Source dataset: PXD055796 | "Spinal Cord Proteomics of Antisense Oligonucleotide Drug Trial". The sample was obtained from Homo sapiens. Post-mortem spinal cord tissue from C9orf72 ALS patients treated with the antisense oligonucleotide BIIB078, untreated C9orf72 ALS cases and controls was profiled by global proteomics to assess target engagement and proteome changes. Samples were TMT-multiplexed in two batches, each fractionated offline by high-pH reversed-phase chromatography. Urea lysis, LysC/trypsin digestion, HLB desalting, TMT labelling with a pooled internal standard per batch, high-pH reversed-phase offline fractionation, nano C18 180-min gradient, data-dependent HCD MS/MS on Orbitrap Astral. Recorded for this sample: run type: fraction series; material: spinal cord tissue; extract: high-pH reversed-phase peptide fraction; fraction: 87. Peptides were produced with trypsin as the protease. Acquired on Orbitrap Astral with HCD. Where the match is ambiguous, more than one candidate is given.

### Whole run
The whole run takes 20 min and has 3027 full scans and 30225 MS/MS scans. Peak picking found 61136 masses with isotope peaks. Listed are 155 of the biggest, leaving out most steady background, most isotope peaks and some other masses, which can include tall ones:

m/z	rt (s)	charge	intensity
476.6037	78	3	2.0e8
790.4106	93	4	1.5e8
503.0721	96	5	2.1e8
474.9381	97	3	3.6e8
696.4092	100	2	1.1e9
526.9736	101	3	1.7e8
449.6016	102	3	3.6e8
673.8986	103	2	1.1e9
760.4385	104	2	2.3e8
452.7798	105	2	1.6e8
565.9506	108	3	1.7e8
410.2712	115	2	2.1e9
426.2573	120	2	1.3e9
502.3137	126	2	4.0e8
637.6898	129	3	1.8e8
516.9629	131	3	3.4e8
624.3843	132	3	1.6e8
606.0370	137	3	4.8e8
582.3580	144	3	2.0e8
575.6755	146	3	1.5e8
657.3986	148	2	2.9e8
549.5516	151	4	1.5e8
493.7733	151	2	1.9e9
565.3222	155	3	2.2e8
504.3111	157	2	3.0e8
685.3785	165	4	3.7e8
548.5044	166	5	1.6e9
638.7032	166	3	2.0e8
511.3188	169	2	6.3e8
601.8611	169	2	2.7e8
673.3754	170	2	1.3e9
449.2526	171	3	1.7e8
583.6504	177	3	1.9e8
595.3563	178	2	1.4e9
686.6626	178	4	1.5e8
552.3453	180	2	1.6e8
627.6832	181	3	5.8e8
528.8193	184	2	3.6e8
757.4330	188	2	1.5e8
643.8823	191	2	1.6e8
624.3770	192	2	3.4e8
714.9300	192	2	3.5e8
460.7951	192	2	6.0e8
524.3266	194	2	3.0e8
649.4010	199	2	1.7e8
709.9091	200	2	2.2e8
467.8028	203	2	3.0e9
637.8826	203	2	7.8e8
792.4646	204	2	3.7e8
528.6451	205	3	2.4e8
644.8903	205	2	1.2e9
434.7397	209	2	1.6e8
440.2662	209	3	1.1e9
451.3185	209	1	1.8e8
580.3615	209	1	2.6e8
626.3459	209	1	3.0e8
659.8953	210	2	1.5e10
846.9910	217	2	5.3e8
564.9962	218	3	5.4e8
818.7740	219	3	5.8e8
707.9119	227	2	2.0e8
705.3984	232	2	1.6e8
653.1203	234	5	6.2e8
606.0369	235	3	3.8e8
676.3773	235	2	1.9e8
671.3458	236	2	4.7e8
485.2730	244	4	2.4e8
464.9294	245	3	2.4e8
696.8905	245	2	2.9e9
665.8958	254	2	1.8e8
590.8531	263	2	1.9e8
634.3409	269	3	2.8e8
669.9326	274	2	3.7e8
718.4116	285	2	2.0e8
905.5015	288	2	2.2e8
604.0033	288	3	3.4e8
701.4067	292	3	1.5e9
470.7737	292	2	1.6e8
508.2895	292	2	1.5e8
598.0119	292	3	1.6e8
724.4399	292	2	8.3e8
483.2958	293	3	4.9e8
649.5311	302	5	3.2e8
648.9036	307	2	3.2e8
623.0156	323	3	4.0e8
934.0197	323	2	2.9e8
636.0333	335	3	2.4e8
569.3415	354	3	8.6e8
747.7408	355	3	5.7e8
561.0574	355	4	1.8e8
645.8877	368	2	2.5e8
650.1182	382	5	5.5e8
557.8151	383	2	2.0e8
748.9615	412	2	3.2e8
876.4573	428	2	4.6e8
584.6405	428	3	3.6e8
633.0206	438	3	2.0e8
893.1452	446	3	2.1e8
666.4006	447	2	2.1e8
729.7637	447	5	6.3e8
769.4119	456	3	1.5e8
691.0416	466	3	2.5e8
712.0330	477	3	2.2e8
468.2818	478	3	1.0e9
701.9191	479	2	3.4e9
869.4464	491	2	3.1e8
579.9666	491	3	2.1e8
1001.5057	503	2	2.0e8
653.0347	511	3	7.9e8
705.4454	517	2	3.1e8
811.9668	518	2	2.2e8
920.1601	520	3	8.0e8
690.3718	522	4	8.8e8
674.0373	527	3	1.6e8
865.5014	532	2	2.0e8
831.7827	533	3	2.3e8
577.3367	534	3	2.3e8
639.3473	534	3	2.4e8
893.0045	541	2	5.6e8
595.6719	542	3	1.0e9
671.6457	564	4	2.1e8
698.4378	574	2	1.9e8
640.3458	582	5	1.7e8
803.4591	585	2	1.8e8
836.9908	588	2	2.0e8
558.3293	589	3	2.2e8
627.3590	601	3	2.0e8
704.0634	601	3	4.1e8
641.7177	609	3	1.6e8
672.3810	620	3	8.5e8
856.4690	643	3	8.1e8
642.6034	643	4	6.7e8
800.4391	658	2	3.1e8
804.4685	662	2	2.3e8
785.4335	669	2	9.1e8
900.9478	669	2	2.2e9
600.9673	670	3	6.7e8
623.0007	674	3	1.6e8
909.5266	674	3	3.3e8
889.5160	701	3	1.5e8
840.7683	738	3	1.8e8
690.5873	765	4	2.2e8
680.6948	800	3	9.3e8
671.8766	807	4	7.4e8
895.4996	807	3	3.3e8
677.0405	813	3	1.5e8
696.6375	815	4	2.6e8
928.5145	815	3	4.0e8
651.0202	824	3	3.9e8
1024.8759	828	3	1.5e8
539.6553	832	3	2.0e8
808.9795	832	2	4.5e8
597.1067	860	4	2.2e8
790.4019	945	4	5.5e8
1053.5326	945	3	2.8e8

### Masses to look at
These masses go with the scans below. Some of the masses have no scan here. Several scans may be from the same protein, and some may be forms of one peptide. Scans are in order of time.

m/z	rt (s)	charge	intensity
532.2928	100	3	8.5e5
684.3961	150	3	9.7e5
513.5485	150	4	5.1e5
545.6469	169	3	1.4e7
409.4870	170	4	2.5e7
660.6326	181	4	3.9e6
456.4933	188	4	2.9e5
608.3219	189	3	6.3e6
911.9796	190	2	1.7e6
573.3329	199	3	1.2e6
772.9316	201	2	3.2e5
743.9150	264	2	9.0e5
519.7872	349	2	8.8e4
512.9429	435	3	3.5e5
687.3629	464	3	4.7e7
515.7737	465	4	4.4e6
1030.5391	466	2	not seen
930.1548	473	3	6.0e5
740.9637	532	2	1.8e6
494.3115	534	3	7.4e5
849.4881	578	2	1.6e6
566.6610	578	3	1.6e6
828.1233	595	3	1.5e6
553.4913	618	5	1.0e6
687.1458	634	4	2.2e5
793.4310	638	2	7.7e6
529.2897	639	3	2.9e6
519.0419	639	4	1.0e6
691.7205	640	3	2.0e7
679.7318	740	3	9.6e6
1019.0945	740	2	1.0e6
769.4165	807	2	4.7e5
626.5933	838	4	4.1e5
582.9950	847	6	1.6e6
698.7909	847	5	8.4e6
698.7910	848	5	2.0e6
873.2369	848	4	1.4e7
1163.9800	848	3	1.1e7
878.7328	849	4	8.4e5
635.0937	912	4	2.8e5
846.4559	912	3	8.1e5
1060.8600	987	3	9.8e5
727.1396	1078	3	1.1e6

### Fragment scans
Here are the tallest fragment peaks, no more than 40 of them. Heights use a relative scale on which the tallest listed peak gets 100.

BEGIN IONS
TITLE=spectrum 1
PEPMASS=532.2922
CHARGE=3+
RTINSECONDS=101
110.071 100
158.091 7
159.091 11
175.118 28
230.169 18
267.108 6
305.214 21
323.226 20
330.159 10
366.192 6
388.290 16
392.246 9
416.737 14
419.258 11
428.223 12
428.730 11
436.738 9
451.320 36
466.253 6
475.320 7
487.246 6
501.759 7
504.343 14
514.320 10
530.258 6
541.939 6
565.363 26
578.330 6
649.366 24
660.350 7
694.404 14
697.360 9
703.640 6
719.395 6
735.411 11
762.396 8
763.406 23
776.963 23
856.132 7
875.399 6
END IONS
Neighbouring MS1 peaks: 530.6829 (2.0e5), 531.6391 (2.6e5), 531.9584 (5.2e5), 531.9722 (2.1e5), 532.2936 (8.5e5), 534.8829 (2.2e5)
Top hit: (+304.21)-SWANHENK(+304.21) selected as M+1 [0.99]
From: Ubiquitin-conjugating enzyme E2 variant 3 (UEVLD, Q8IX04)
Peak identities: 110.071 = immonium H; 451.320 = y1; 565.363 = y2; 649.366 = b3; 763.406 = b4; 305.214 = cleaved tag; 694.404 = y3; 159.091 = immonium W; 735.411 = a4; 392.246 = b1; 267.108 = internal HE; 578.330 = b2

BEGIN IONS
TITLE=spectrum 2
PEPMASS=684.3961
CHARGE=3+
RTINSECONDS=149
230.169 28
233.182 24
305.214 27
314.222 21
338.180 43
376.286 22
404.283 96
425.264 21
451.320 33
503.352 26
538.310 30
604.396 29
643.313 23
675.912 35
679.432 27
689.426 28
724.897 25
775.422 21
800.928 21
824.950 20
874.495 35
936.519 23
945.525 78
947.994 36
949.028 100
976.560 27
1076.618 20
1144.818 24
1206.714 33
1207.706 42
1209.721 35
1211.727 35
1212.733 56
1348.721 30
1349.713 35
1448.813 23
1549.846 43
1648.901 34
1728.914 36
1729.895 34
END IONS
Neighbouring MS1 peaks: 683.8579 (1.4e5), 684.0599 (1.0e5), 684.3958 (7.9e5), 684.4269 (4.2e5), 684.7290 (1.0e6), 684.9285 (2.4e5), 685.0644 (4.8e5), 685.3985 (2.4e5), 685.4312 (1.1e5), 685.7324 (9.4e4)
Top hit: (+304.21)-VVTVSGEPEQNRK(+304.21) [0.99]
From: RNA-binding protein Nova-1 (NOVA1, P51513)
Peak identities: 404.283 = b1; 1349.713 = y9 isotope; 451.320 = y1; 538.310 = y6(2+); 1348.721 = y9; 604.396 = b3; 305.214 = cleaved tag; 976.560 = b7; 503.352 = b2; 376.286 = a1; 800.928 = b12(2+); 425.264 = y4(2+)

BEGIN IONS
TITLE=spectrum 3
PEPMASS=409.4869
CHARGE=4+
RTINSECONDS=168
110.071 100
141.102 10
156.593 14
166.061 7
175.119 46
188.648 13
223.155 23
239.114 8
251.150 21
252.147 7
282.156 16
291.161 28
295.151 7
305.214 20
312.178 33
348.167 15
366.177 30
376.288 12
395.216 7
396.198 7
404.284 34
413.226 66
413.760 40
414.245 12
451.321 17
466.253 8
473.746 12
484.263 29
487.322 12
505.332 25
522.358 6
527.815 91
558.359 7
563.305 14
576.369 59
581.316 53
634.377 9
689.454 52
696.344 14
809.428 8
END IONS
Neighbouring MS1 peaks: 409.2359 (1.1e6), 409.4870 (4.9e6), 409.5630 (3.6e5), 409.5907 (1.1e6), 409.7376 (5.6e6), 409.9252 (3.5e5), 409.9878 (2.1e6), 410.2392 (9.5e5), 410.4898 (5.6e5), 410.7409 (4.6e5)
Top hit: (+304.21)-VTAIHIDPATHR [0.99]
From: Fatty acid synthase (FASN, P49327)
Peak identities: 110.071 = immonium H; 527.815 = b7(2+); 413.226 = y3; 576.369 = b3; 581.316 = y5; 689.454 = b4; 175.119 = y1; 413.760 = b5(2+); 404.284 = b1; 312.178 = y2; 366.177 = internal HID; 484.263 = y4; 291.161 = y5(2+); 505.332 = b2; 223.155 = internal IH-CO; 251.150 = internal IH; 305.214 = cleaved tag; 282.156 = y5-H2O(2+); 696.344 = y6; 563.305 = y5-H2O; 156.593 = y2(2+); 473.746 = y8(2+); 376.288 = a1; 487.322 = b2-H2O; 809.428 = y7; 466.253 = y4-H2O; 239.114 = internal TH; 295.151 = y2-NH3; 558.359 = b3-H2O; 395.216 = y3-H2O; 396.198 = y3-NH3

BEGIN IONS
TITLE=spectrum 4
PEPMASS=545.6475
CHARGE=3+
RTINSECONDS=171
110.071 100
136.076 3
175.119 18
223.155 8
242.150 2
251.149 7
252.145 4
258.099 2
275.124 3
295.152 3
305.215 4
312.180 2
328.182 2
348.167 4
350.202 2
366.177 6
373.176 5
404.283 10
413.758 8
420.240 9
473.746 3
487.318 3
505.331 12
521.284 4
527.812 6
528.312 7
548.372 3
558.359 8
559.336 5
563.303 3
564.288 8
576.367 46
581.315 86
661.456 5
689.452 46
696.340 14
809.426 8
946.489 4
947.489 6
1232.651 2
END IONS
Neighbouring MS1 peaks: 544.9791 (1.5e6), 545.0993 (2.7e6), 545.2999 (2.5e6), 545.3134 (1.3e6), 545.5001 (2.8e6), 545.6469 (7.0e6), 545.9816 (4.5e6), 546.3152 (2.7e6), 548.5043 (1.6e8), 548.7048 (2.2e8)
The same neutral mass as scan 3, at another charge and at about the same time. Recurring here: scan 3's b5(2+), b7(2+), y1, y2, y5, y6, y7 and y8(2+).
Top hit: (+304.21)-VTAIHIDPATHR [0.99]
From: Fatty acid synthase (FASN, P49327)
Peak identities: 110.071 = immonium H; 581.315 = y5; 689.452 = b4; 576.367 = b3; 175.119 = y1; 696.340 = y6; 505.331 = b2; 404.283 = b1; 413.758 = b5(2+); 809.426 = y7; 223.155 = internal IH-CO; 564.288 = y5-NH3; 558.359 = b3-H2O; 251.149 = internal IH; 528.312 = b7(2+) isotope; 366.177 = internal HID; 527.812 = b7(2+); 661.456 = a4; 946.489 = y8; 521.284 = y9-H2O(2+); 305.215 = cleaved tag; 563.303 = y5-H2O; 295.152 = y2-NH3; 548.372 = a3; 487.318 = b2-H2O; 473.746 = y8(2+); 312.180 = y2

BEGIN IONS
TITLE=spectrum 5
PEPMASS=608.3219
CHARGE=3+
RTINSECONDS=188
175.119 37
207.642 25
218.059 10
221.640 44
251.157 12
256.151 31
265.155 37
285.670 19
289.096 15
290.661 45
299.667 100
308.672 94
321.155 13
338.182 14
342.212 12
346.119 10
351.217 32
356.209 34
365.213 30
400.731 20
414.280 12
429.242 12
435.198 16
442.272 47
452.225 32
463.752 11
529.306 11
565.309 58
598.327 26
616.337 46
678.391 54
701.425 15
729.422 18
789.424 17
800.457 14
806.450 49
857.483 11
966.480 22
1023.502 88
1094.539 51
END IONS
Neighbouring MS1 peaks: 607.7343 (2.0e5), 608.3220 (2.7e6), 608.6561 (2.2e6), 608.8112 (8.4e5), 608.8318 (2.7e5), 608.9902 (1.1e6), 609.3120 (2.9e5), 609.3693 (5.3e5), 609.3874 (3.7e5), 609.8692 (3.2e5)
Top hit: (+304.21)-HSSLAGC(+57.02)QIINYR [0.99]
From: Clathrin heavy chain 1 (CLTC, Q00610)
Peak identities: 299.667 = b3-H2O(2+); 308.672 = b3(2+); 1023.502 = y8; 565.309 = y4; 678.391 = y5; 1094.539 = y9; 806.450 = y6; 442.272 = b1; 616.337 = b3; 221.640 = b1(2+); 175.119 = y1; 265.155 = b2(2+); 356.209 = b4-H2O(2+); 452.225 = y3; 256.151 = b2-H2O(2+); 365.213 = b4(2+); 598.327 = b3-H2O; 966.480 = y7; 400.731 = b5(2+); 729.422 = b4; 789.424 = y6-NH3; 435.198 = y3-NH3; 289.096 = internal C(+57.02)Q; 701.425 = a4; 338.182 = y2; 800.457 = b5; 321.155 = y2-NH3; 429.242 = b6(2+); 414.280 = a1; 857.483 = b6; 529.306 = b2; 346.119 = internal GC(+57.02)Q; 218.059 = internal GC(+57.02)

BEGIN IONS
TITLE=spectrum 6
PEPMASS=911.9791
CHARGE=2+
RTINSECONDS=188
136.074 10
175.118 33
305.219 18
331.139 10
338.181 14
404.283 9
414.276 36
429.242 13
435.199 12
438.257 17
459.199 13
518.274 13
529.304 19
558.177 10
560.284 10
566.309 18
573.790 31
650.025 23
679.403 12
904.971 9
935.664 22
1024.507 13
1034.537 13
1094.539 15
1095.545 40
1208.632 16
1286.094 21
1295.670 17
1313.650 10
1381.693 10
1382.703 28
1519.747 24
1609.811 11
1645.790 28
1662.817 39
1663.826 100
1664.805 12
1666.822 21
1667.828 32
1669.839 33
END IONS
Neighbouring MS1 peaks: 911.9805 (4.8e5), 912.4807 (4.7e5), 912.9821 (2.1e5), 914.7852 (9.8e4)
Same neutral mass as scan 5, at another charge and at about the same time. Shared peaks include scan 5's b2, b6(2+), y1, y2 and y9.
Top hit: (+304.21)-HSSLAGC(+57.02)QIINYR [0.99]
From: Clathrin heavy chain 1 (CLTC, Q00610)
Peak identities: 414.276 = a1; 175.118 = y1; 529.304 = b2; 1094.539 = y9; 338.181 = y2; 429.242 = b6(2+); 435.199 = y3-NH3; 136.074 = immonium Y; 1381.693 = y12

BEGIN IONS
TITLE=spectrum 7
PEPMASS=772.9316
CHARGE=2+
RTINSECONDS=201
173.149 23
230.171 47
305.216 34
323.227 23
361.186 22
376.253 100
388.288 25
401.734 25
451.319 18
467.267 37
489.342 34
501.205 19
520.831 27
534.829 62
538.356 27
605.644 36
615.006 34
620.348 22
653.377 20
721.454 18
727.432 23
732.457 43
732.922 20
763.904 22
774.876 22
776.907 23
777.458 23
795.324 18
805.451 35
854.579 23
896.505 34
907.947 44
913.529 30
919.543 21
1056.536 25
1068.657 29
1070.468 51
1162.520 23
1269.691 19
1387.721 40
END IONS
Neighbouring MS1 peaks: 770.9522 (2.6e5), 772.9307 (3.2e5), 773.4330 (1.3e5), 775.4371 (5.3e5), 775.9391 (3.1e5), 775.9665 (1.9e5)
Top hit: (+304.21)-AIC(+57.02)GVSDSK(+304.21) [0.99]
From: Histidine--tRNA ligase, cytoplasmic (HARS1, P12081)
Peak identities: 376.253 = b1; 805.451 = b5; 896.505 = y6; 489.342 = b2; 305.216 = cleaved tag; 538.356 = y2; 1056.536 = y7; 653.377 = y3; 451.319 = y1

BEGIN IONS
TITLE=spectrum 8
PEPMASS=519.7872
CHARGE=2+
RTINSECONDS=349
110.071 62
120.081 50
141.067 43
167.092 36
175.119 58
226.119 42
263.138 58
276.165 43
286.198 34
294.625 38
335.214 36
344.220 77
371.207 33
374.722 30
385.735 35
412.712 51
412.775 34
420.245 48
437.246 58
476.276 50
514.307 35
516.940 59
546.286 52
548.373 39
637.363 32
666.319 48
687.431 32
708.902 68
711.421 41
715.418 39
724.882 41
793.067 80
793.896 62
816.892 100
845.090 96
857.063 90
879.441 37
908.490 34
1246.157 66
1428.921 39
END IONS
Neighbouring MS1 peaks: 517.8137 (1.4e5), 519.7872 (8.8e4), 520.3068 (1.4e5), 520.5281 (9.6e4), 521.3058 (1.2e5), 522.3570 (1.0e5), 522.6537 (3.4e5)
Top hit: no reliable match

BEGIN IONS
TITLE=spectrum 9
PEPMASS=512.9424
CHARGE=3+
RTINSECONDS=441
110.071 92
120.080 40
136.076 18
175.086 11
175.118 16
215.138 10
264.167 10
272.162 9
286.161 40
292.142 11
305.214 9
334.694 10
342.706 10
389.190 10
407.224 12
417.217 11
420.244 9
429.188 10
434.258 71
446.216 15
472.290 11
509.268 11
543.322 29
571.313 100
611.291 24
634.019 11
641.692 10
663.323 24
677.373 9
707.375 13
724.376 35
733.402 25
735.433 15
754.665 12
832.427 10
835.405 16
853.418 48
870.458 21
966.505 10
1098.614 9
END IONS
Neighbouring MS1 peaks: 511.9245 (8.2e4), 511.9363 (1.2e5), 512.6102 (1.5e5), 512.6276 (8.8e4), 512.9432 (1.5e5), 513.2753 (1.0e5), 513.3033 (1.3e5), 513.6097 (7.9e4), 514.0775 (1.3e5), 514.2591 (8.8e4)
Top hit: (+304.21)-EHLELFW(+15.99)SR [0.70]
From: Clathrin heavy chain 1 (CLTC, Q00610) (or a close relative), if the peptide is right
Peak identities: 571.313 = b2; 110.071 = immonium H; 434.258 = b1; 853.418 = y6; 286.161 = b2(2+); 120.080 = immonium F; 724.376 = y5; 543.322 = a2; 611.291 = y4; 835.405 = y6-H2O; 175.118 = y1; 446.216 = y3-H2O; 407.224 = b4(2+); 342.706 = b3(2+); 966.505 = y7; 305.214 = cleaved tag

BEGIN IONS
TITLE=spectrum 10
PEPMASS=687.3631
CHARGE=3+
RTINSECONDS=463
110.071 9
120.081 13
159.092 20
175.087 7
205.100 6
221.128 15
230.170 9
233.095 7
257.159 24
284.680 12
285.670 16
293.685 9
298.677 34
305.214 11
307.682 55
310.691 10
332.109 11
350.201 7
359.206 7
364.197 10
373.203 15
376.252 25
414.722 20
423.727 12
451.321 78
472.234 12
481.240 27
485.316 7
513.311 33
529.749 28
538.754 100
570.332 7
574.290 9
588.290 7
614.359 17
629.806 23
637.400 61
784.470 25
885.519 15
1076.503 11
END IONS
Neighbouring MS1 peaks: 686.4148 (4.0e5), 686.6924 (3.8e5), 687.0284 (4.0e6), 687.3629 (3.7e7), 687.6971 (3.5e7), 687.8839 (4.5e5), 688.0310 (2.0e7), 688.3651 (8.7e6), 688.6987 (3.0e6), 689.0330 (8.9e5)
Top hit: (+304.21)-AHTMTDDVTFWK(+304.21) [0.99]
From: Clathrin heavy chain 1 (CLTC, Q00610)
Peak identities: 538.754 = b7(2+); 451.321 = y1; 637.400 = y2; 307.682 = b3(2+); 298.677 = b3-H2O(2+); 513.311 = b2; 529.749 = b7-H2O(2+); 481.240 = b6(2+); 376.252 = b1; 784.470 = y3; 257.159 = b2(2+); 629.806 = b9-H2O(2+); 159.092 = immonium W; 414.722 = b5-H2O(2+); 614.359 = b3; 885.519 = y4; 373.203 = b4(2+); 120.081 = immonium F; 472.234 = b6-H2O(2+); 423.727 = b5(2+); 332.109 = internal TDD; 1076.503 = b7; 305.214 = cleaved tag; 364.197 = b4-H2O(2+); 310.691 = y2-NH3(2+); 110.071 = immonium H; 588.290 = b8(2+); 485.316 = a2; 233.095 = internal TM; 205.100 = internal TM-CO

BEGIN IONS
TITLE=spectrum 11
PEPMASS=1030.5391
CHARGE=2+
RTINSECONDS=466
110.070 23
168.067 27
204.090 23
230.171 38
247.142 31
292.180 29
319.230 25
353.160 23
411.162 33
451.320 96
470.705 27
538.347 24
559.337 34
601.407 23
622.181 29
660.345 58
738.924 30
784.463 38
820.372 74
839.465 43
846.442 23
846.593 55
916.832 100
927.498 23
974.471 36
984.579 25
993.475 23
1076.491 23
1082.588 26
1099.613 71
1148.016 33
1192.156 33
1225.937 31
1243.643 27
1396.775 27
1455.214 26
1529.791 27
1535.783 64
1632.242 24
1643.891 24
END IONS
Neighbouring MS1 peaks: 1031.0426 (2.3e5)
The same neutral mass as scan 10, at another charge and at about the same time. The peaks in common include that scan's b7, y1 and y3.
Top hit: (+304.21)-AHTMTDDVTFWK(+304.21) [0.90]
From: Clathrin heavy chain 1 (CLTC, Q00610)
Peak identities: 451.320 = y1; 1099.613 = y6; 784.463 = y3; 1082.588 = y6-NH3; 984.579 = y5; 1076.491 = b7; 846.442 = b5; 110.070 = immonium H

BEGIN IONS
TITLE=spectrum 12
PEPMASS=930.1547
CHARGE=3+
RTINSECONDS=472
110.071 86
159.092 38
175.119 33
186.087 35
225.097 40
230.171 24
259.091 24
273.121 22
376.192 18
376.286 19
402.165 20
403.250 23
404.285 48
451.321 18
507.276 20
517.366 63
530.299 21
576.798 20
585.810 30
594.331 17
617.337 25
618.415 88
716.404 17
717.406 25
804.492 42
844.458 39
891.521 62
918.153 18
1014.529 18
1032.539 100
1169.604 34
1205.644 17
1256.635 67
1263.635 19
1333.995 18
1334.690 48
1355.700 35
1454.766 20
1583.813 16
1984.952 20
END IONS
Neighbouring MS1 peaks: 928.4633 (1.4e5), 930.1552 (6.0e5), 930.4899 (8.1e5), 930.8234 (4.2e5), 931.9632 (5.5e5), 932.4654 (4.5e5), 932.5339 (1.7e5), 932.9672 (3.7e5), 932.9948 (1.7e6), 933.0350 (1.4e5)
Top hit: (+304.21)-VLTWSGQEEVVSHTSQVQLSNR [0.99]
From: Ubiquitin-conjugating enzyme E2 variant 3 (UEVLD, Q8IX04)
Peak identities: 1032.539 = y9; 618.415 = b3; 110.071 = immonium H; 1256.635 = y11; 517.366 = b2; 891.521 = b5; 1334.690 = b9; 404.285 = b1; 804.492 = b4; 225.097 = internal SH; 844.458 = y7; 159.092 = immonium W; 186.087 = internal GQ; 1355.700 = y12; 1169.604 = y10; 175.119 = y1; 617.337 = y5; 259.091 = internal EE; 273.121 = internal SGQ; 1984.952 = y18; 576.798 = y10-NH3(2+); 1454.766 = y13; 376.286 = a1; 376.192 = y3; 1014.529 = y9-H2O; 1205.644 = b8; 716.404 = y6; 1583.813 = y14

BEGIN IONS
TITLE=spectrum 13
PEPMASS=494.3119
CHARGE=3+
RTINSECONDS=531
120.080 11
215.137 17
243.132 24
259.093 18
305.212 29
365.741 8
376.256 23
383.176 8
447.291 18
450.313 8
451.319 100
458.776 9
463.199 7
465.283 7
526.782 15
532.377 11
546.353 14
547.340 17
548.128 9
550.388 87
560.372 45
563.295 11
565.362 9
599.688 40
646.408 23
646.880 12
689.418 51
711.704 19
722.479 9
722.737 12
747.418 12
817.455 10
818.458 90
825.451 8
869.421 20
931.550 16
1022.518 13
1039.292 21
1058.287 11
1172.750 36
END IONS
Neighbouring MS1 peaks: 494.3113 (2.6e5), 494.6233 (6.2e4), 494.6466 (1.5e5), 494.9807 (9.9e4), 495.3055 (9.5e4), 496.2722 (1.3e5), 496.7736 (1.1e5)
Top hit: (+304.21)-AALEELVK(+304.21) [0.99]
From: Histidine--tRNA ligase, cytoplasmic (HARS1, P12081)
Peak identities: 451.319 = y1; 818.458 = b5; 550.388 = y2; 689.418 = b4; 560.372 = b3; 305.212 = cleaved tag; 243.132 = internal LE; 376.256 = b1; 447.291 = b2; 259.093 = internal EE; 215.137 = internal LE-CO; 931.550 = b6; 532.377 = a3

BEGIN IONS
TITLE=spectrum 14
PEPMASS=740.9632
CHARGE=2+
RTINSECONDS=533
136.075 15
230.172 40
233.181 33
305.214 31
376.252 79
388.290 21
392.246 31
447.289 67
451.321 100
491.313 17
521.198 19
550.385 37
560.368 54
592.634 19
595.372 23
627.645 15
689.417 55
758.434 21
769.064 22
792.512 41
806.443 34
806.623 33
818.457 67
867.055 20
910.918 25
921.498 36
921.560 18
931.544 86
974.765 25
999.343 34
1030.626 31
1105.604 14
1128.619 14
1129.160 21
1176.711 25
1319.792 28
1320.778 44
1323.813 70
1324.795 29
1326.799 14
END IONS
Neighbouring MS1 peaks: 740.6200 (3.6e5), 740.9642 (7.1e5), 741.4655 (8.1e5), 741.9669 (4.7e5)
The same neutral mass as scan 13, in a different charge state and at about the same time. Recurring here: that scan's b1, b2, b3, b4, b5, b6, y1 and y2.
Top hit: (+304.21)-AALEELVK(+304.21) [0.99]
From: Histidine--tRNA ligase, cytoplasmic (HARS1, P12081)
Peak identities: 451.321 = y1; 931.544 = b6; 376.252 = b1; 447.289 = b2; 818.457 = b5; 689.417 = b4; 560.368 = b3; 792.512 = y4; 550.385 = y2; 305.214 = cleaved tag; 921.560 = y5

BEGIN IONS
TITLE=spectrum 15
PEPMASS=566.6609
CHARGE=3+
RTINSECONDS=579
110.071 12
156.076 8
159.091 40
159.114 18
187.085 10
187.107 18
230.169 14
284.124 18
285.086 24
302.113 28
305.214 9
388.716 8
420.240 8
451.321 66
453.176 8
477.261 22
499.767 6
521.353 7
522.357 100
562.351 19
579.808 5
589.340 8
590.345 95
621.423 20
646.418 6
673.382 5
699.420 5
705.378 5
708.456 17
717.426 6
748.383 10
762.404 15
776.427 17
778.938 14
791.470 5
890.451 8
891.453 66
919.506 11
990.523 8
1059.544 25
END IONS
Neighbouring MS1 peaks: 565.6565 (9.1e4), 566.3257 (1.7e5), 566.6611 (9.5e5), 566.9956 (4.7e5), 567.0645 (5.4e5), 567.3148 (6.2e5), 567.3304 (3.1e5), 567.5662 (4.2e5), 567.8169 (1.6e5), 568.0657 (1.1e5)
Top hit: (+304.21)-DGIWDVSVAK(+304.21) [0.99]
From: WD repeat-containing protein 37 (WDR37, Q9Y2I8)
Peak identities: 522.357 = y2; 590.345 = b3; 451.321 = y1; 891.453 = b5; 159.091 = immonium W; 302.113 = internal WD; 1059.544 = b7-H2O; 477.261 = b2; 621.423 = y3; 562.351 = a3; 159.114 = internal VS-CO; 187.107 = internal VS; 776.427 = b4; 708.456 = y4; 305.214 = cleaved tag; 420.240 = b1; 990.523 = b6

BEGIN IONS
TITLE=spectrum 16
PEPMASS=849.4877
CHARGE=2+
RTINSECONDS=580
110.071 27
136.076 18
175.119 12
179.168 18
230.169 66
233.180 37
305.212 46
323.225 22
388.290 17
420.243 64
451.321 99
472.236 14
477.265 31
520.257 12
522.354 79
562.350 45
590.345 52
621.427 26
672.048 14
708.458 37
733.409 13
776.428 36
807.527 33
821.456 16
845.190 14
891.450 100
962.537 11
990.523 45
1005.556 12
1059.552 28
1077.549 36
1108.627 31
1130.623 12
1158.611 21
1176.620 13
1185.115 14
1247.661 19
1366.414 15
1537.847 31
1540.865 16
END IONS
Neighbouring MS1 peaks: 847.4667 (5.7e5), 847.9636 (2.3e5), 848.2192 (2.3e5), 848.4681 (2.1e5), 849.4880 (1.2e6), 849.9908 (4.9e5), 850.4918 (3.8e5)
Same neutral mass as scan 15, in a different charge state and at about the same time. Recurring here: scan 15's b3, b4, b5, b6, y1, y2, y3 and y4.
Top hit: (+304.21)-DGIWDVSVAK(+304.21) [0.99]
From: WD repeat-containing protein 37 (WDR37, Q9Y2I8)
Peak identities: 891.450 = b5; 451.321 = y1; 522.354 = y2; 420.243 = b1; 590.345 = b3; 305.212 = cleaved tag; 562.350 = a3; 990.523 = b6; 708.458 = y4; 776.428 = b4; 1077.549 = b7; 807.527 = y5; 477.265 = b2; 1108.627 = y7; 1059.552 = b7-H2O; 621.427 = y3; 1158.611 = b8-H2O; 1247.661 = b9; 1176.620 = b8

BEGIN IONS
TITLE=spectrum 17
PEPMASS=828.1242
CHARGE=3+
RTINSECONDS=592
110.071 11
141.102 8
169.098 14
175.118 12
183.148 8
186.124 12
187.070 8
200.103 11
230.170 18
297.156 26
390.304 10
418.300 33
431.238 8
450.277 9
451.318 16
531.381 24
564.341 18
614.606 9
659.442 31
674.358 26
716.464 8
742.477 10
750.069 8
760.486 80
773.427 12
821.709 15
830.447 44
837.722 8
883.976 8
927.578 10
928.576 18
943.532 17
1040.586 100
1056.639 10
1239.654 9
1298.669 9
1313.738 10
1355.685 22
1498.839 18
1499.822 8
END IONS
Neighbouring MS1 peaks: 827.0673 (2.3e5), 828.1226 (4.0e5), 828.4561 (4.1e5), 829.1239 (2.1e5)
Top hit: (+304.21)-LLQTPAQAGEEPLGVGSVAAGGR [0.99]
From: Histidine--tRNA ligase, cytoplasmic (HARS1, P12081)
Peak identities: 1040.586 = y12; 760.486 = b4; 830.447 = y10; 418.300 = b1; 659.442 = b3; 674.358 = y8; 297.156 = internal PAQ; 531.381 = b2; 1355.685 = y15; 928.576 = b6; 943.532 = y11; 169.098 = internal PA; 175.118 = y1; 773.427 = y9; 200.103 = internal AQ; 742.477 = b4-H2O; 1313.738 = b10; 390.304 = a1; 1056.639 = b7; 1298.669 = y14; 431.238 = y5; 187.070 = internal GE; 141.102 = internal PA-CO

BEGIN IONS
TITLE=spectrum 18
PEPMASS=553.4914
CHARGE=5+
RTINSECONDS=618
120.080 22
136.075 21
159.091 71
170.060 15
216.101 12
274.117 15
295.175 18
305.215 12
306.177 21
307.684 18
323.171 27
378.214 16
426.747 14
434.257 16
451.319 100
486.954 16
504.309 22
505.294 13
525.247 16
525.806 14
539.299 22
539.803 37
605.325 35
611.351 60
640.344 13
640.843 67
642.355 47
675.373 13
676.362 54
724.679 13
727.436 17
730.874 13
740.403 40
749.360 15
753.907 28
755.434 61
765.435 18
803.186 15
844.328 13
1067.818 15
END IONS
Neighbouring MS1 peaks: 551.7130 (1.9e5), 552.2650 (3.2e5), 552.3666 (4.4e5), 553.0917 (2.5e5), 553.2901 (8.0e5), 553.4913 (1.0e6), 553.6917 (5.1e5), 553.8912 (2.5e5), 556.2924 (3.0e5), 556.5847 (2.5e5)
Top hit: (+304.21)-EAHLPPGAMAAVGLSWEEC(+57.02)K(+304.21) selected as M+2 [0.99]
From: Fatty acid synthase (FASN, P49327)
Peak identities: 451.319 = y1; 159.091 = immonium W; 640.843 = b10(2+) isotope; 755.434 = b4; 611.351 = y2; 642.355 = b3; 740.403 = y3; 539.803 = b8(2+) isotope; 753.907 = b13(2+); 323.171 = internal PPGA; 539.299 = b8(2+); 306.177 = y2(2+); 434.257 = b1; 525.247 = internal PPGAMA; 274.117 = internal SW; 426.747 = b5(2+); 505.294 = b2; 640.344 = b10(2+); 305.215 = cleaved tag

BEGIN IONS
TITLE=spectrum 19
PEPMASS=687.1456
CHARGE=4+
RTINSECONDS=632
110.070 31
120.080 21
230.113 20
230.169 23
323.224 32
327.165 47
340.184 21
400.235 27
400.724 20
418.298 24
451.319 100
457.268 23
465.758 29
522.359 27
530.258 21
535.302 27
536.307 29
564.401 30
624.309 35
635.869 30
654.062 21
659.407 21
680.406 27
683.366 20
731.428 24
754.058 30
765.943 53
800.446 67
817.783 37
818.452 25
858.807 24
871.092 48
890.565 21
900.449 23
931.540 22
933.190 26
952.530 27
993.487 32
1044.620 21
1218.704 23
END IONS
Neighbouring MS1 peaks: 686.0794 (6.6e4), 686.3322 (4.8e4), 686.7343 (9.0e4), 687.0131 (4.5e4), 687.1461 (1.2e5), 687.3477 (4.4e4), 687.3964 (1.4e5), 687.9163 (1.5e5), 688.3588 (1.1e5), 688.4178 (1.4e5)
Top hit: (+304.21)-TEPVSILQ(+0.98)PQTTVNPDRIK(+304.21) [0.40]; (+304.21)-TEPVSILQPQ(+0.98)TTVNPDRIK(+304.21) [0.35]
From: RNA-binding protein Nova-1 (NOVA1, P51513), if the peptide is right
Peak identities under the best match: 451.319 = y1; 800.446 = b5-H2O; 327.165 = internal PQT; 564.401 = y2; 535.302 = b2; 818.452 = b5; 731.428 = b4; 931.540 = b6; 1044.620 = b7; 340.184 = internal LQ(+0.98)P

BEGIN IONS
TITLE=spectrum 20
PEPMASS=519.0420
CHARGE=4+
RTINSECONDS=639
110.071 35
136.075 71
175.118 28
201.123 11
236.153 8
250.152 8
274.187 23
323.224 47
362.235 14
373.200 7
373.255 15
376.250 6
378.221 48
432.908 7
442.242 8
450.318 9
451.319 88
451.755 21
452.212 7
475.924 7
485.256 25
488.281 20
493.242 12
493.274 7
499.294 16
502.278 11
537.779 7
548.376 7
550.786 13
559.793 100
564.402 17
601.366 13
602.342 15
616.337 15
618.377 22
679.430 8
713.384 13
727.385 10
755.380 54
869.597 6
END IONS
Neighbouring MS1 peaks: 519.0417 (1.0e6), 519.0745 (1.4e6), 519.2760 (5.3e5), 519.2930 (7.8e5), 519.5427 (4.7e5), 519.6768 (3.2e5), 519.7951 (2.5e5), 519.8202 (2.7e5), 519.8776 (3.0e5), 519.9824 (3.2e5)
Top hit: (+304.21)-ALEHFTDLYDIK(+304.21) [0.99]
From: Clathrin heavy chain 1 (CLTC, Q00610)
Peak identities: 559.793 = b7(2+); 451.319 = y1; 136.075 = immonium Y; 755.380 = b10(2+); 378.221 = b4(2+); 110.071 = immonium H; 618.377 = b3; 451.755 = b5(2+); 564.402 = y2; 616.337 = b8(2+); 550.786 = b7-H2O(2+); 502.278 = b6(2+); 679.430 = y3; 493.274 = b6-H2O(2+); 376.250 = b1

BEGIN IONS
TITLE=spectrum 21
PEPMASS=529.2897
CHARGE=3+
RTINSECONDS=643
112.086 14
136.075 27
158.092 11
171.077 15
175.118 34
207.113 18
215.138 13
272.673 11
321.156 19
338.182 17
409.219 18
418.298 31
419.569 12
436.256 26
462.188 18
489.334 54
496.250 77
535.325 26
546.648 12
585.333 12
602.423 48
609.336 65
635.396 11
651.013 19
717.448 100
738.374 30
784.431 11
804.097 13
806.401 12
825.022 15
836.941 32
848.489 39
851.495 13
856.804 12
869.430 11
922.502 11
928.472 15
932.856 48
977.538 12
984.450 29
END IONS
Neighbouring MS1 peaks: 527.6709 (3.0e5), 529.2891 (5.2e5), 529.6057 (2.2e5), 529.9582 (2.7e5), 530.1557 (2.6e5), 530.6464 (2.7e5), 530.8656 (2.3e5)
Top hit: (+304.21)-LALDMEISAYR [0.99]
From: Lamin-B1 (LMNB1, P20700)
Peak identities: 717.448 = b4; 496.250 = y4; 609.336 = y5; 489.334 = b2; 602.423 = b3; 848.489 = b5; 175.118 = y1; 418.298 = b1; 738.374 = y6; 984.450 = y8; 136.075 = immonium Y; 321.156 = y2-NH3; 409.219 = y3; 338.182 = y2; 112.086 = immonium R-NH3; 977.538 = b6; 869.430 = y7; 158.092 = y1-NH3

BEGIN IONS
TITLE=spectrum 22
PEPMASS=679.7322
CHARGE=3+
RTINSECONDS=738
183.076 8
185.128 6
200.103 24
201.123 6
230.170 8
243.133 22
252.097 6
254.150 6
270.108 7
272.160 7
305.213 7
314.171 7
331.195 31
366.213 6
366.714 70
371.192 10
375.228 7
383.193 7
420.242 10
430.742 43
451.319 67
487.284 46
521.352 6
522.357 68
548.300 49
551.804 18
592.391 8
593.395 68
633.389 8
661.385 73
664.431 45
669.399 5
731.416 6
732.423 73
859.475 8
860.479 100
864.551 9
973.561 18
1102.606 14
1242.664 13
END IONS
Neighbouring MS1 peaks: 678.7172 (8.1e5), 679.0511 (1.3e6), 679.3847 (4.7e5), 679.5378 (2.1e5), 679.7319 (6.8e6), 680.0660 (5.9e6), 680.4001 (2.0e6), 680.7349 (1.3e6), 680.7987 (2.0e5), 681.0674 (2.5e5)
Top hit: (+304.21)-DQIAQLEASLAAAK(+304.21) [0.99]
From: Lamin-B1 (LMNB1, P20700)
Peak identities: 860.479 = b5; 661.385 = b3; 732.423 = b4; 593.395 = y3; 522.357 = y2; 451.319 = y1; 548.300 = b2; 664.431 = y4; 200.103 = internal AQ; 243.133 = internal LE; 973.561 = b6; 1102.606 = b7; 1242.664 = b9-H2O; 420.242 = b1; 371.192 = internal QLE; 864.551 = y6; 633.389 = a3; 272.160 = internal ASL; 305.213 = cleaved tag; 314.171 = internal LEA; 185.128 = internal IA; 201.123 = internal SL; 254.150 = internal ASL-H2O

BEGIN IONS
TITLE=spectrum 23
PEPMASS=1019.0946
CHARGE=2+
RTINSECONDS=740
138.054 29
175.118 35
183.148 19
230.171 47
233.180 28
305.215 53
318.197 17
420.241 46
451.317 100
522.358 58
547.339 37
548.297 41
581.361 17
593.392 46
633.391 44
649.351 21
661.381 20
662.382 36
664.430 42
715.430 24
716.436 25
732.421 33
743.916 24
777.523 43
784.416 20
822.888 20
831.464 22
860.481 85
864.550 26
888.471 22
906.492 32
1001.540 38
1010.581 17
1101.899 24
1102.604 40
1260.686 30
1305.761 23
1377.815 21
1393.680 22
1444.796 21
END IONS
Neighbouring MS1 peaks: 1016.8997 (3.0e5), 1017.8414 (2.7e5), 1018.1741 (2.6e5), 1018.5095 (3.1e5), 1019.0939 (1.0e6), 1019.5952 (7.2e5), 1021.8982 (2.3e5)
The same neutral mass as scan 22, in a different charge state and at about the same time. Recurring here: scan 22's b4, b5, b7, y1, y2, y3, y4 and y6.
Top hit: (+304.21)-DQIAQLEASLAAAK(+304.21) [0.99]
From: Lamin-B1 (LMNB1, P20700)
Peak identities: 451.317 = y1; 860.481 = b5; 522.358 = y2; 305.215 = cleaved tag; 593.392 = y3; 420.241 = b1; 633.391 = a3; 777.523 = y5; 664.430 = y4; 548.297 = b2; 1102.604 = b7; 732.421 = b4; 1260.686 = b9; 864.550 = y6; 1305.761 = y10; 1444.796 = b11; 661.381 = b3; 1010.581 = prec-NH3(2+)

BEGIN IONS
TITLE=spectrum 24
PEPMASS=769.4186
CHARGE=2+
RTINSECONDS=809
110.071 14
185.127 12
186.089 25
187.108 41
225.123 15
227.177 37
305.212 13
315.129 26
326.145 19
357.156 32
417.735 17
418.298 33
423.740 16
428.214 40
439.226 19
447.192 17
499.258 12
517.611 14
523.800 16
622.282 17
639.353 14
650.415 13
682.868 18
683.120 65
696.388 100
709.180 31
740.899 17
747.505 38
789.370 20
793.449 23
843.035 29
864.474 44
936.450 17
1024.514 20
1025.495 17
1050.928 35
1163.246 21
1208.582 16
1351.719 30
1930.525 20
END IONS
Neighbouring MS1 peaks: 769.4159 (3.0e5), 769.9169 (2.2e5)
Top hit: (+304.21)-IYDPAC(+57.02)LTIPA [0.50]
From: Peroxisomal targeting signal 2 receptor (PEX7, O00628), if the peptide is right
Peak identities: 696.388 = b3; 864.474 = b5; 187.108 = y2; 418.298 = b1; 1351.719 = b9; 793.449 = b4; 1024.514 = b6; 305.212 = cleaved tag

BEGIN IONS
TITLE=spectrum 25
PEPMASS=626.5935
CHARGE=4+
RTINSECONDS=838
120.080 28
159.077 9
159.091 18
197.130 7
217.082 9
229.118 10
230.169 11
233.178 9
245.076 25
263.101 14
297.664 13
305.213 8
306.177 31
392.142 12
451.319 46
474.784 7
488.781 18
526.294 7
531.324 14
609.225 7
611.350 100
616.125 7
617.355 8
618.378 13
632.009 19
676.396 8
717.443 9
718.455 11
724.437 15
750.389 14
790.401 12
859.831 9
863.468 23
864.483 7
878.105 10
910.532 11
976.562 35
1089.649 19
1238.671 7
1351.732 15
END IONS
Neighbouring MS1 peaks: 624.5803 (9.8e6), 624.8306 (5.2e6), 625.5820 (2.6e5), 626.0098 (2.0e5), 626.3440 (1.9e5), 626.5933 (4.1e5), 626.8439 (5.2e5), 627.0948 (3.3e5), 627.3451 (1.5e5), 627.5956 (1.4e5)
Top hit: LGANSGLHIIIFDEIDAIC(+57.02)K(+304.21) [0.90]
From: Vesicle-fusing ATPase (NSF, P46459)
Peak identities: 611.350 = y2; 451.319 = y1; 976.562 = b10; 306.177 = y2(2+); 120.080 = immonium F; 245.076 = internal DE; 863.468 = b9; 1089.649 = b11; 488.781 = b10(2+); 1351.732 = b13; 724.437 = y3; 263.101 = internal FD; 750.389 = b8; 297.664 = y2-NH3(2+); 392.142 = internal FDE; 229.118 = internal ID; 217.082 = internal DE-CO; 305.213 = cleaved tag

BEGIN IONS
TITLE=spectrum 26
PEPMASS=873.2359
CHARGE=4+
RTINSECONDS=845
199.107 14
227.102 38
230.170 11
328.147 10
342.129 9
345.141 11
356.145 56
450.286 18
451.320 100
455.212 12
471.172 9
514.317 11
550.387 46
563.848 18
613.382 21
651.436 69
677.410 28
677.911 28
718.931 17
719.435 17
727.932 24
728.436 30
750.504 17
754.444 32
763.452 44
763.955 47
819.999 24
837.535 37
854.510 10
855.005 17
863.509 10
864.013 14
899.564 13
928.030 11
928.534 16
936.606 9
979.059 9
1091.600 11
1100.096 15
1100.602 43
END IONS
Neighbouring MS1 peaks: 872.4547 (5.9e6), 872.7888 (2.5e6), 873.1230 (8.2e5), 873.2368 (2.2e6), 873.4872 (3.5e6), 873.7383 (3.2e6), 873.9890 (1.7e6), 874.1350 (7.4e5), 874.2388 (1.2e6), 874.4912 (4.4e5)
Top hit: (+304.21)-RPLIDQVVQTALSETQDPEEVSVTVK(+304.21) [0.99]
From: Clathrin heavy chain 1 (CLTC, Q00610)
Peak identities: 451.320 = y1; 651.436 = y3; 356.145 = internal PEE; 763.955 = b11(2+) isotope; 550.387 = y2; 763.452 = b11(2+); 227.102 = internal PE; 837.535 = y5; 754.444 = b11-H2O(2+); 728.436 = b10(2+) isotope; 677.911 = b9(2+) isotope; 677.410 = b9(2+); 727.932 = b10(2+); 819.999 = b12(2+); 613.382 = b8(2+); 450.286 = b5(2+); 563.848 = b7(2+); 855.005 = b13-NH3(2+); 750.504 = y4; 719.435 = b10-H2O(2+) isotope; 718.931 = b10-H2O(2+); 928.534 = b14(2+) isotope; 1100.096 = b17(2+); 864.013 = b13(2+) isotope; 199.107 = internal PE-CO; 899.564 = b5; 455.212 = internal PEEV; 514.317 = b6(2+); 928.030 = b14(2+); 1091.600 = b17-NH3(2+); 345.141 = internal TQD; 863.509 = b13(2+); 854.510 = b13-H2O(2+); 936.606 = y6; 342.129 = internal DPE; 471.172 = internal DPEE

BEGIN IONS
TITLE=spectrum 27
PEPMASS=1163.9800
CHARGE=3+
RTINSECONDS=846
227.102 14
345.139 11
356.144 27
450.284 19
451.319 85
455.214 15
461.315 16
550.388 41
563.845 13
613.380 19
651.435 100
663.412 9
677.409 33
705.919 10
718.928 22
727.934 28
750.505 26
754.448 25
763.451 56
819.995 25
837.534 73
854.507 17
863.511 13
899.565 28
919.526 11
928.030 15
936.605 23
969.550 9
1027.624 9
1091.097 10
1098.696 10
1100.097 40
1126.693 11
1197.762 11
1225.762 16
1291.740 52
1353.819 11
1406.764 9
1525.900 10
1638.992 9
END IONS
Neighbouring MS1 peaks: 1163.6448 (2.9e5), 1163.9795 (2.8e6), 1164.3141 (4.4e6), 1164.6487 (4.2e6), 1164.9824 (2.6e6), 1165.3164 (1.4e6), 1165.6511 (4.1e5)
Same neutral mass as scan 26, at another charge and at about the same time. Recurring here: that scan's b14(2+), b17(2+), y1, y2, y3, y4, y5 and y6.
Top hit: (+304.21)-RPLIDQVVQTALSETQDPEEVSVTVK(+304.21) [0.99]
From: Clathrin heavy chain 1 (CLTC, Q00610)
Peak identities: 651.435 = y3; 451.319 = y1; 837.534 = y5; 763.451 = b11(2+); 1291.740 = y9; 550.388 = y2; 1100.097 = b17(2+); 677.409 = b9(2+); 899.565 = b5; 727.934 = b10(2+); 356.144 = internal PEE; 750.505 = y4; 754.448 = b11-H2O(2+); 819.995 = b12(2+); 936.605 = y6; 718.928 = b10-H2O(2+); 450.284 = b5(2+); 613.380 = b8(2+); 854.507 = b13-H2O(2+); 1225.762 = b8; 461.315 = b1; 455.214 = internal PEEV; 928.030 = b14(2+); 227.102 = internal PE; 863.511 = b13(2+); 563.845 = b7(2+); 1197.762 = a8; 1126.693 = b7; 1353.819 = b9; 919.526 = b14-NH3(2+); 345.139 = internal TQD; 1091.097 = b17-H2O(2+); 1525.900 = b11; 1098.696 = a7; 1027.624 = b6; 1406.764 = y10; 969.550 = b15-H2O(2+); 1638.992 = b12

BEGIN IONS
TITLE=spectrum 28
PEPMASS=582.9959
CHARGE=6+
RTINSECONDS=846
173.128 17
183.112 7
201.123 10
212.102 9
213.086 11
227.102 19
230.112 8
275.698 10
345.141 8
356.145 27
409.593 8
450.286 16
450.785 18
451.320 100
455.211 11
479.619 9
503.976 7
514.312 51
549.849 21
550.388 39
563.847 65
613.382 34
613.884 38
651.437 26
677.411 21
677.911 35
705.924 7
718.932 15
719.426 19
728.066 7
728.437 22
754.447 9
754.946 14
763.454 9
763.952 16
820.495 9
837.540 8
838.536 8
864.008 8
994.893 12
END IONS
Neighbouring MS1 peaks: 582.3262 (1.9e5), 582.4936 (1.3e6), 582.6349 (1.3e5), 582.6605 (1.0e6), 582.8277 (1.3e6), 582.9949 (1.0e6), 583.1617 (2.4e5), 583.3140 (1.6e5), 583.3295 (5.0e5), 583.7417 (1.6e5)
Top hit: (+304.21)-RPLIDQVVQTALSETQDPEEVSVTVK(+304.21) selected as M+3 [0.90]
From: Clathrin heavy chain 1 (CLTC, Q00610)
Peak identities: 451.320 = y1; 563.847 = b7(2+); 514.312 = b6(2+); 550.388 = y2; 613.884 = b8(2+) isotope; 677.911 = b9(2+) isotope; 613.382 = b8(2+); 356.145 = internal PEE; 651.437 = y3; 677.411 = b9(2+); 719.426 = b10-NH3(2+); 227.102 = internal PE; 450.785 = b5(2+) isotope; 173.128 = internal LS-CO; 450.286 = b5(2+); 763.952 = b11(2+) isotope; 718.932 = b10-H2O(2+); 754.946 = b11-NH3(2+); 455.211 = internal PEEV; 213.086 = internal DP; 201.123 = internal LS; 275.698 = y2(2+); 763.454 = b11(2+); 212.102 = internal QT-H2O; 754.447 = b11-H2O(2+); 345.141 = internal TQD; 838.536 = y5 isotope; 230.112 = internal QT; 837.540 = y5; 183.112 = internal LS-H2O

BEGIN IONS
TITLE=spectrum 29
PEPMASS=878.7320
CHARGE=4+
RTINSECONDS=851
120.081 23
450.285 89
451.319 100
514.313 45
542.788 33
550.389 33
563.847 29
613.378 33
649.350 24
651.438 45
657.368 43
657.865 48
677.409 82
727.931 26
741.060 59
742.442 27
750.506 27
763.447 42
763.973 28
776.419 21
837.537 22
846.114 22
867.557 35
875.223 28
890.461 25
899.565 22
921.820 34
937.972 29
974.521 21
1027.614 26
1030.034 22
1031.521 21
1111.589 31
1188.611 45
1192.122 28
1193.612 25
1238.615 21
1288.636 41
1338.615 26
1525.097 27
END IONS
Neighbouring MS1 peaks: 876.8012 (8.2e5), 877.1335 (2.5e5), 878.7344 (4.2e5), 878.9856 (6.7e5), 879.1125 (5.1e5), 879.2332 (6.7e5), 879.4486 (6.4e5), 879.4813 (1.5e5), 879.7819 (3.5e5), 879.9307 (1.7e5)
Compared with scan 27, the neutral mass is about 21.98 Da heavier. Recurring here: scan 27's b9(2+), b10(2+), b11(2+), y1, y2, y3, y4 and y5.
Top hit: (+304.21)-RPLIDQVVQTALSETQDPEEVSVTVK(+304.21) + a sodium ion in place of a proton (+21.982 Da) (site open) [0.90]
From: Clathrin heavy chain 1 (CLTC, Q00610)
Peak identities: 451.319 = y1; 450.285 = b5(2+); 677.409 = b9(2+); 514.313 = b6(2+); 651.438 = y3; 763.447 = b11(2+); 1288.636 = b20(2+); 613.378 = b8(2+); 550.389 = y2; 563.847 = b7(2+); 750.506 = y4; 1027.614 = b6; 727.931 = b10(2+); 1193.612 = y19(2+); 837.537 = y5; 899.565 = b5

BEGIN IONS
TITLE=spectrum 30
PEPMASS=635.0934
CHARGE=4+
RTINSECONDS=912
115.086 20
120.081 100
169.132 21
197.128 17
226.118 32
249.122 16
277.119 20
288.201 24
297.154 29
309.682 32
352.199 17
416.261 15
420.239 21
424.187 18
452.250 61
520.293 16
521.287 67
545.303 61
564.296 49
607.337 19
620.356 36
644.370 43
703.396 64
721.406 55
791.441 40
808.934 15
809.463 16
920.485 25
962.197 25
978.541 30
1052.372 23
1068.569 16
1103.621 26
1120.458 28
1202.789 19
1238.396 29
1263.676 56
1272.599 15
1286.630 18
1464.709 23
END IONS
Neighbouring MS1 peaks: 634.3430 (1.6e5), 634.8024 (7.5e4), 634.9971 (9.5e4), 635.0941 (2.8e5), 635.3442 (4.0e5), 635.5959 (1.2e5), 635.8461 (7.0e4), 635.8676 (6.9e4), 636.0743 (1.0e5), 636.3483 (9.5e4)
Top hit: (+304.21)-DTVTISGPQAPVFEFVEQLR [0.99]
From: Fatty acid synthase (FASN, P49327)
Peak identities: 120.081 = immonium F; 521.287 = b2; 703.396 = b4-H2O; 545.303 = y4; 1263.676 = y10; 721.406 = b4; 644.370 = y5; 791.441 = y6; 620.356 = b3; 226.118 = internal PQ; 978.541 = b7; 297.154 = internal PQA; 920.485 = y7; 288.201 = y2; 420.239 = b1; 169.132 = internal PV-CO; 277.119 = internal FE; 424.187 = internal FEF; 197.128 = internal PV; 249.122 = internal FE-CO; 416.261 = y3; 808.934 = y14(2+)

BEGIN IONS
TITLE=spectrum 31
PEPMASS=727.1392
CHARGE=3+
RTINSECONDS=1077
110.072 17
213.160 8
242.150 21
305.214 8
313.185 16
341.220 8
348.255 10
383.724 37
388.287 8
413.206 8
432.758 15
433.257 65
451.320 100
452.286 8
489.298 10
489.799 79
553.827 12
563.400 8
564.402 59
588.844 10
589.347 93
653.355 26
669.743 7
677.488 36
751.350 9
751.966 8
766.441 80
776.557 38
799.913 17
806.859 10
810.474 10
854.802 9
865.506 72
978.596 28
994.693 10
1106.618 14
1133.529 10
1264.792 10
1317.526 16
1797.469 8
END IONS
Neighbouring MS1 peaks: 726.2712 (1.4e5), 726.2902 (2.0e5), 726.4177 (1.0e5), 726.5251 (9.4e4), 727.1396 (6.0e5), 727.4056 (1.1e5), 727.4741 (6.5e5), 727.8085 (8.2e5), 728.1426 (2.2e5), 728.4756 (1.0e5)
Top hit: (+304.21)-FSNLVLQALLVLLK(+304.21) [0.99]
From: Vesicle-fusing ATPase (NSF, P46459)
Peak identities: 451.320 = y1; 766.441 = b4; 865.506 = b5; 564.402 = y2; 776.557 = y4; 677.488 = y3; 978.596 = b6; 653.355 = b3; 242.150 = internal LQ; 313.185 = internal LQA; 305.214 = cleaved tag; 341.220 = internal VLQ; 452.286 = b1; 213.160 = internal LV

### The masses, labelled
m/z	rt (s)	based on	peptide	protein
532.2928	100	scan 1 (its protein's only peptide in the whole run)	(+304.21)-SWANHENK(+304.21) selected as M+1	UEVLD (rests on one peptide)
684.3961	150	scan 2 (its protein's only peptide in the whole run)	(+304.21)-VVTVSGEPEQNRK(+304.21)	NOVA1 (rests on one peptide)
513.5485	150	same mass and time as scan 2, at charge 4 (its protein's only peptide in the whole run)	(+304.21)-VVTVSGEPEQNRK(+304.21)	NOVA1 (rests on one peptide)
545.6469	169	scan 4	(+304.21)-VTAIHIDPATHR	FASN
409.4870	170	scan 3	(+304.21)-VTAIHIDPATHR	FASN
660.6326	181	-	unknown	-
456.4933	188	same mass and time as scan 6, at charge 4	(+304.21)-HSSLAGC(+57.02)QIINYR	CLTC
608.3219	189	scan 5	(+304.21)-HSSLAGC(+57.02)QIINYR	CLTC
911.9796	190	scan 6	(+304.21)-HSSLAGC(+57.02)QIINYR	CLTC
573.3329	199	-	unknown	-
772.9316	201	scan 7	(+304.21)-AIC(+57.02)GVSDSK(+304.21)	HARS1
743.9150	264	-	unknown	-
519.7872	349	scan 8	unknown	-
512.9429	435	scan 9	(+304.21)-EHLELFW(+15.99)SR (uncertain)	CLTC (or a close relative), if the peptide is right
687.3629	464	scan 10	(+304.21)-AHTMTDDVTFWK(+304.21)	CLTC
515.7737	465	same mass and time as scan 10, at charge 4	(+304.21)-AHTMTDDVTFWK(+304.21)	CLTC
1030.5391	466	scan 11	(+304.21)-AHTMTDDVTFWK(+304.21)	CLTC
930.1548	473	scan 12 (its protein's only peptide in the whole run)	(+304.21)-VLTWSGQEEVVSHTSQVQLSNR	UEVLD (rests on one peptide)
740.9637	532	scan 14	(+304.21)-AALEELVK(+304.21)	HARS1
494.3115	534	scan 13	(+304.21)-AALEELVK(+304.21)	HARS1
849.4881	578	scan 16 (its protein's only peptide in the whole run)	(+304.21)-DGIWDVSVAK(+304.21)	WDR37 (rests on one peptide)
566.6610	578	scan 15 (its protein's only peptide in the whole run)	(+304.21)-DGIWDVSVAK(+304.21)	WDR37 (rests on one peptide)
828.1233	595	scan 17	(+304.21)-LLQTPAQAGEEPLGVGSVAAGGR	HARS1
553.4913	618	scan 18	(+304.21)-EAHLPPGAMAAVGLSWEEC(+57.02)K(+304.21) selected as M+2	FASN
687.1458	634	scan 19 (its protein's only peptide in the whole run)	(+304.21)-TEPVSILQ(+0.98)PQTTVNPDRIK(+304.21) (only a guess)	NOVA1, if the peptide is right (rests on one peptide)
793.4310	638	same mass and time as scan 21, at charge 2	(+304.21)-LALDMEISAYR	LMNB1
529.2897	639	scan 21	(+304.21)-LALDMEISAYR	LMNB1
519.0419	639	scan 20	(+304.21)-ALEHFTDLYDIK(+304.21)	CLTC
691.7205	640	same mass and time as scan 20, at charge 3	(+304.21)-ALEHFTDLYDIK(+304.21)	CLTC
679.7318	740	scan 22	(+304.21)-DQIAQLEASLAAAK(+304.21)	LMNB1
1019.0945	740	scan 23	(+304.21)-DQIAQLEASLAAAK(+304.21)	LMNB1
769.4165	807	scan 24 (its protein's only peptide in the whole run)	(+304.21)-IYDPAC(+57.02)LTIPA (uncertain)	PEX7, if the peptide is right (rests on one peptide)
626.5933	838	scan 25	LGANSGLHIIIFDEIDAIC(+57.02)K(+304.21)	NSF
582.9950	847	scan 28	(+304.21)-RPLIDQVVQTALSETQDPEEVSVTVK(+304.21) selected as M+3	CLTC
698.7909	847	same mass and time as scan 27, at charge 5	(+304.21)-RPLIDQVVQTALSETQDPEEVSVTVK(+304.21)	CLTC
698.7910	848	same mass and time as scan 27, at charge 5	(+304.21)-RPLIDQVVQTALSETQDPEEVSVTVK(+304.21)	CLTC
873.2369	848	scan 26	(+304.21)-RPLIDQVVQTALSETQDPEEVSVTVK(+304.21)	CLTC
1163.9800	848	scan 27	(+304.21)-RPLIDQVVQTALSETQDPEEVSVTVK(+304.21)	CLTC
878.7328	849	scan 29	(+304.21)-RPLIDQVVQTALSETQDPEEVSVTVK(+304.21) and a sodium ion in place of a proton (+21.982 Da), position not fixed by the fragments	CLTC
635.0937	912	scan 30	(+304.21)-DTVTISGPQAPVFEFVEQLR	FASN
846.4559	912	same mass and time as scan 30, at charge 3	(+304.21)-DTVTISGPQAPVFEFVEQLR	FASN
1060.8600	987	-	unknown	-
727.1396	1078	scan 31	(+304.21)-FSNLVLQALLVLLK(+304.21)	NSF

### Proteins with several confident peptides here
- Scans 1 and 12: 2 peptides of Ubiquitin-conjugating enzyme E2 variant 3 (UEVLD, Q8IX04). These scans cover residues 173-180 and 354-375 of its 471 residues.
- Scans 3, 4, 18 and 30: 3 peptides of Fatty acid synthase (FASN, P49327). These scans cover residues 612-631, 647-666 and 1052-1063 of its 2511 residues.
- Scans 5, 6, 10, 11, 20, 26, 27, 28 and 29: 4 peptides of Clathrin heavy chain 1 (CLTC, Q00610). These scans cover residues 101-112, 145-157, 626-637 and 968-993 of its 1675 residues. Scan 9 may belong here too.
- Scans 7, 13, 14 and 17: 3 peptides of Histidine--tRNA ligase, cytoplasmic (HARS1, P12081). These scans cover residues 5-12, 222-230 and 340-362 of its 509 residues.
- Scans 21, 22 and 23: 2 peptides of Lamin-B1 (LMNB1, P20700). These scans cover residues 168-181 and 368-378 of its 586 residues.
- Scans 25 and 31: 2 peptides of Vesicle-fusing ATPase (NSF, P46459). These scans cover residues 316-335 and 618-631 of its 744 residues.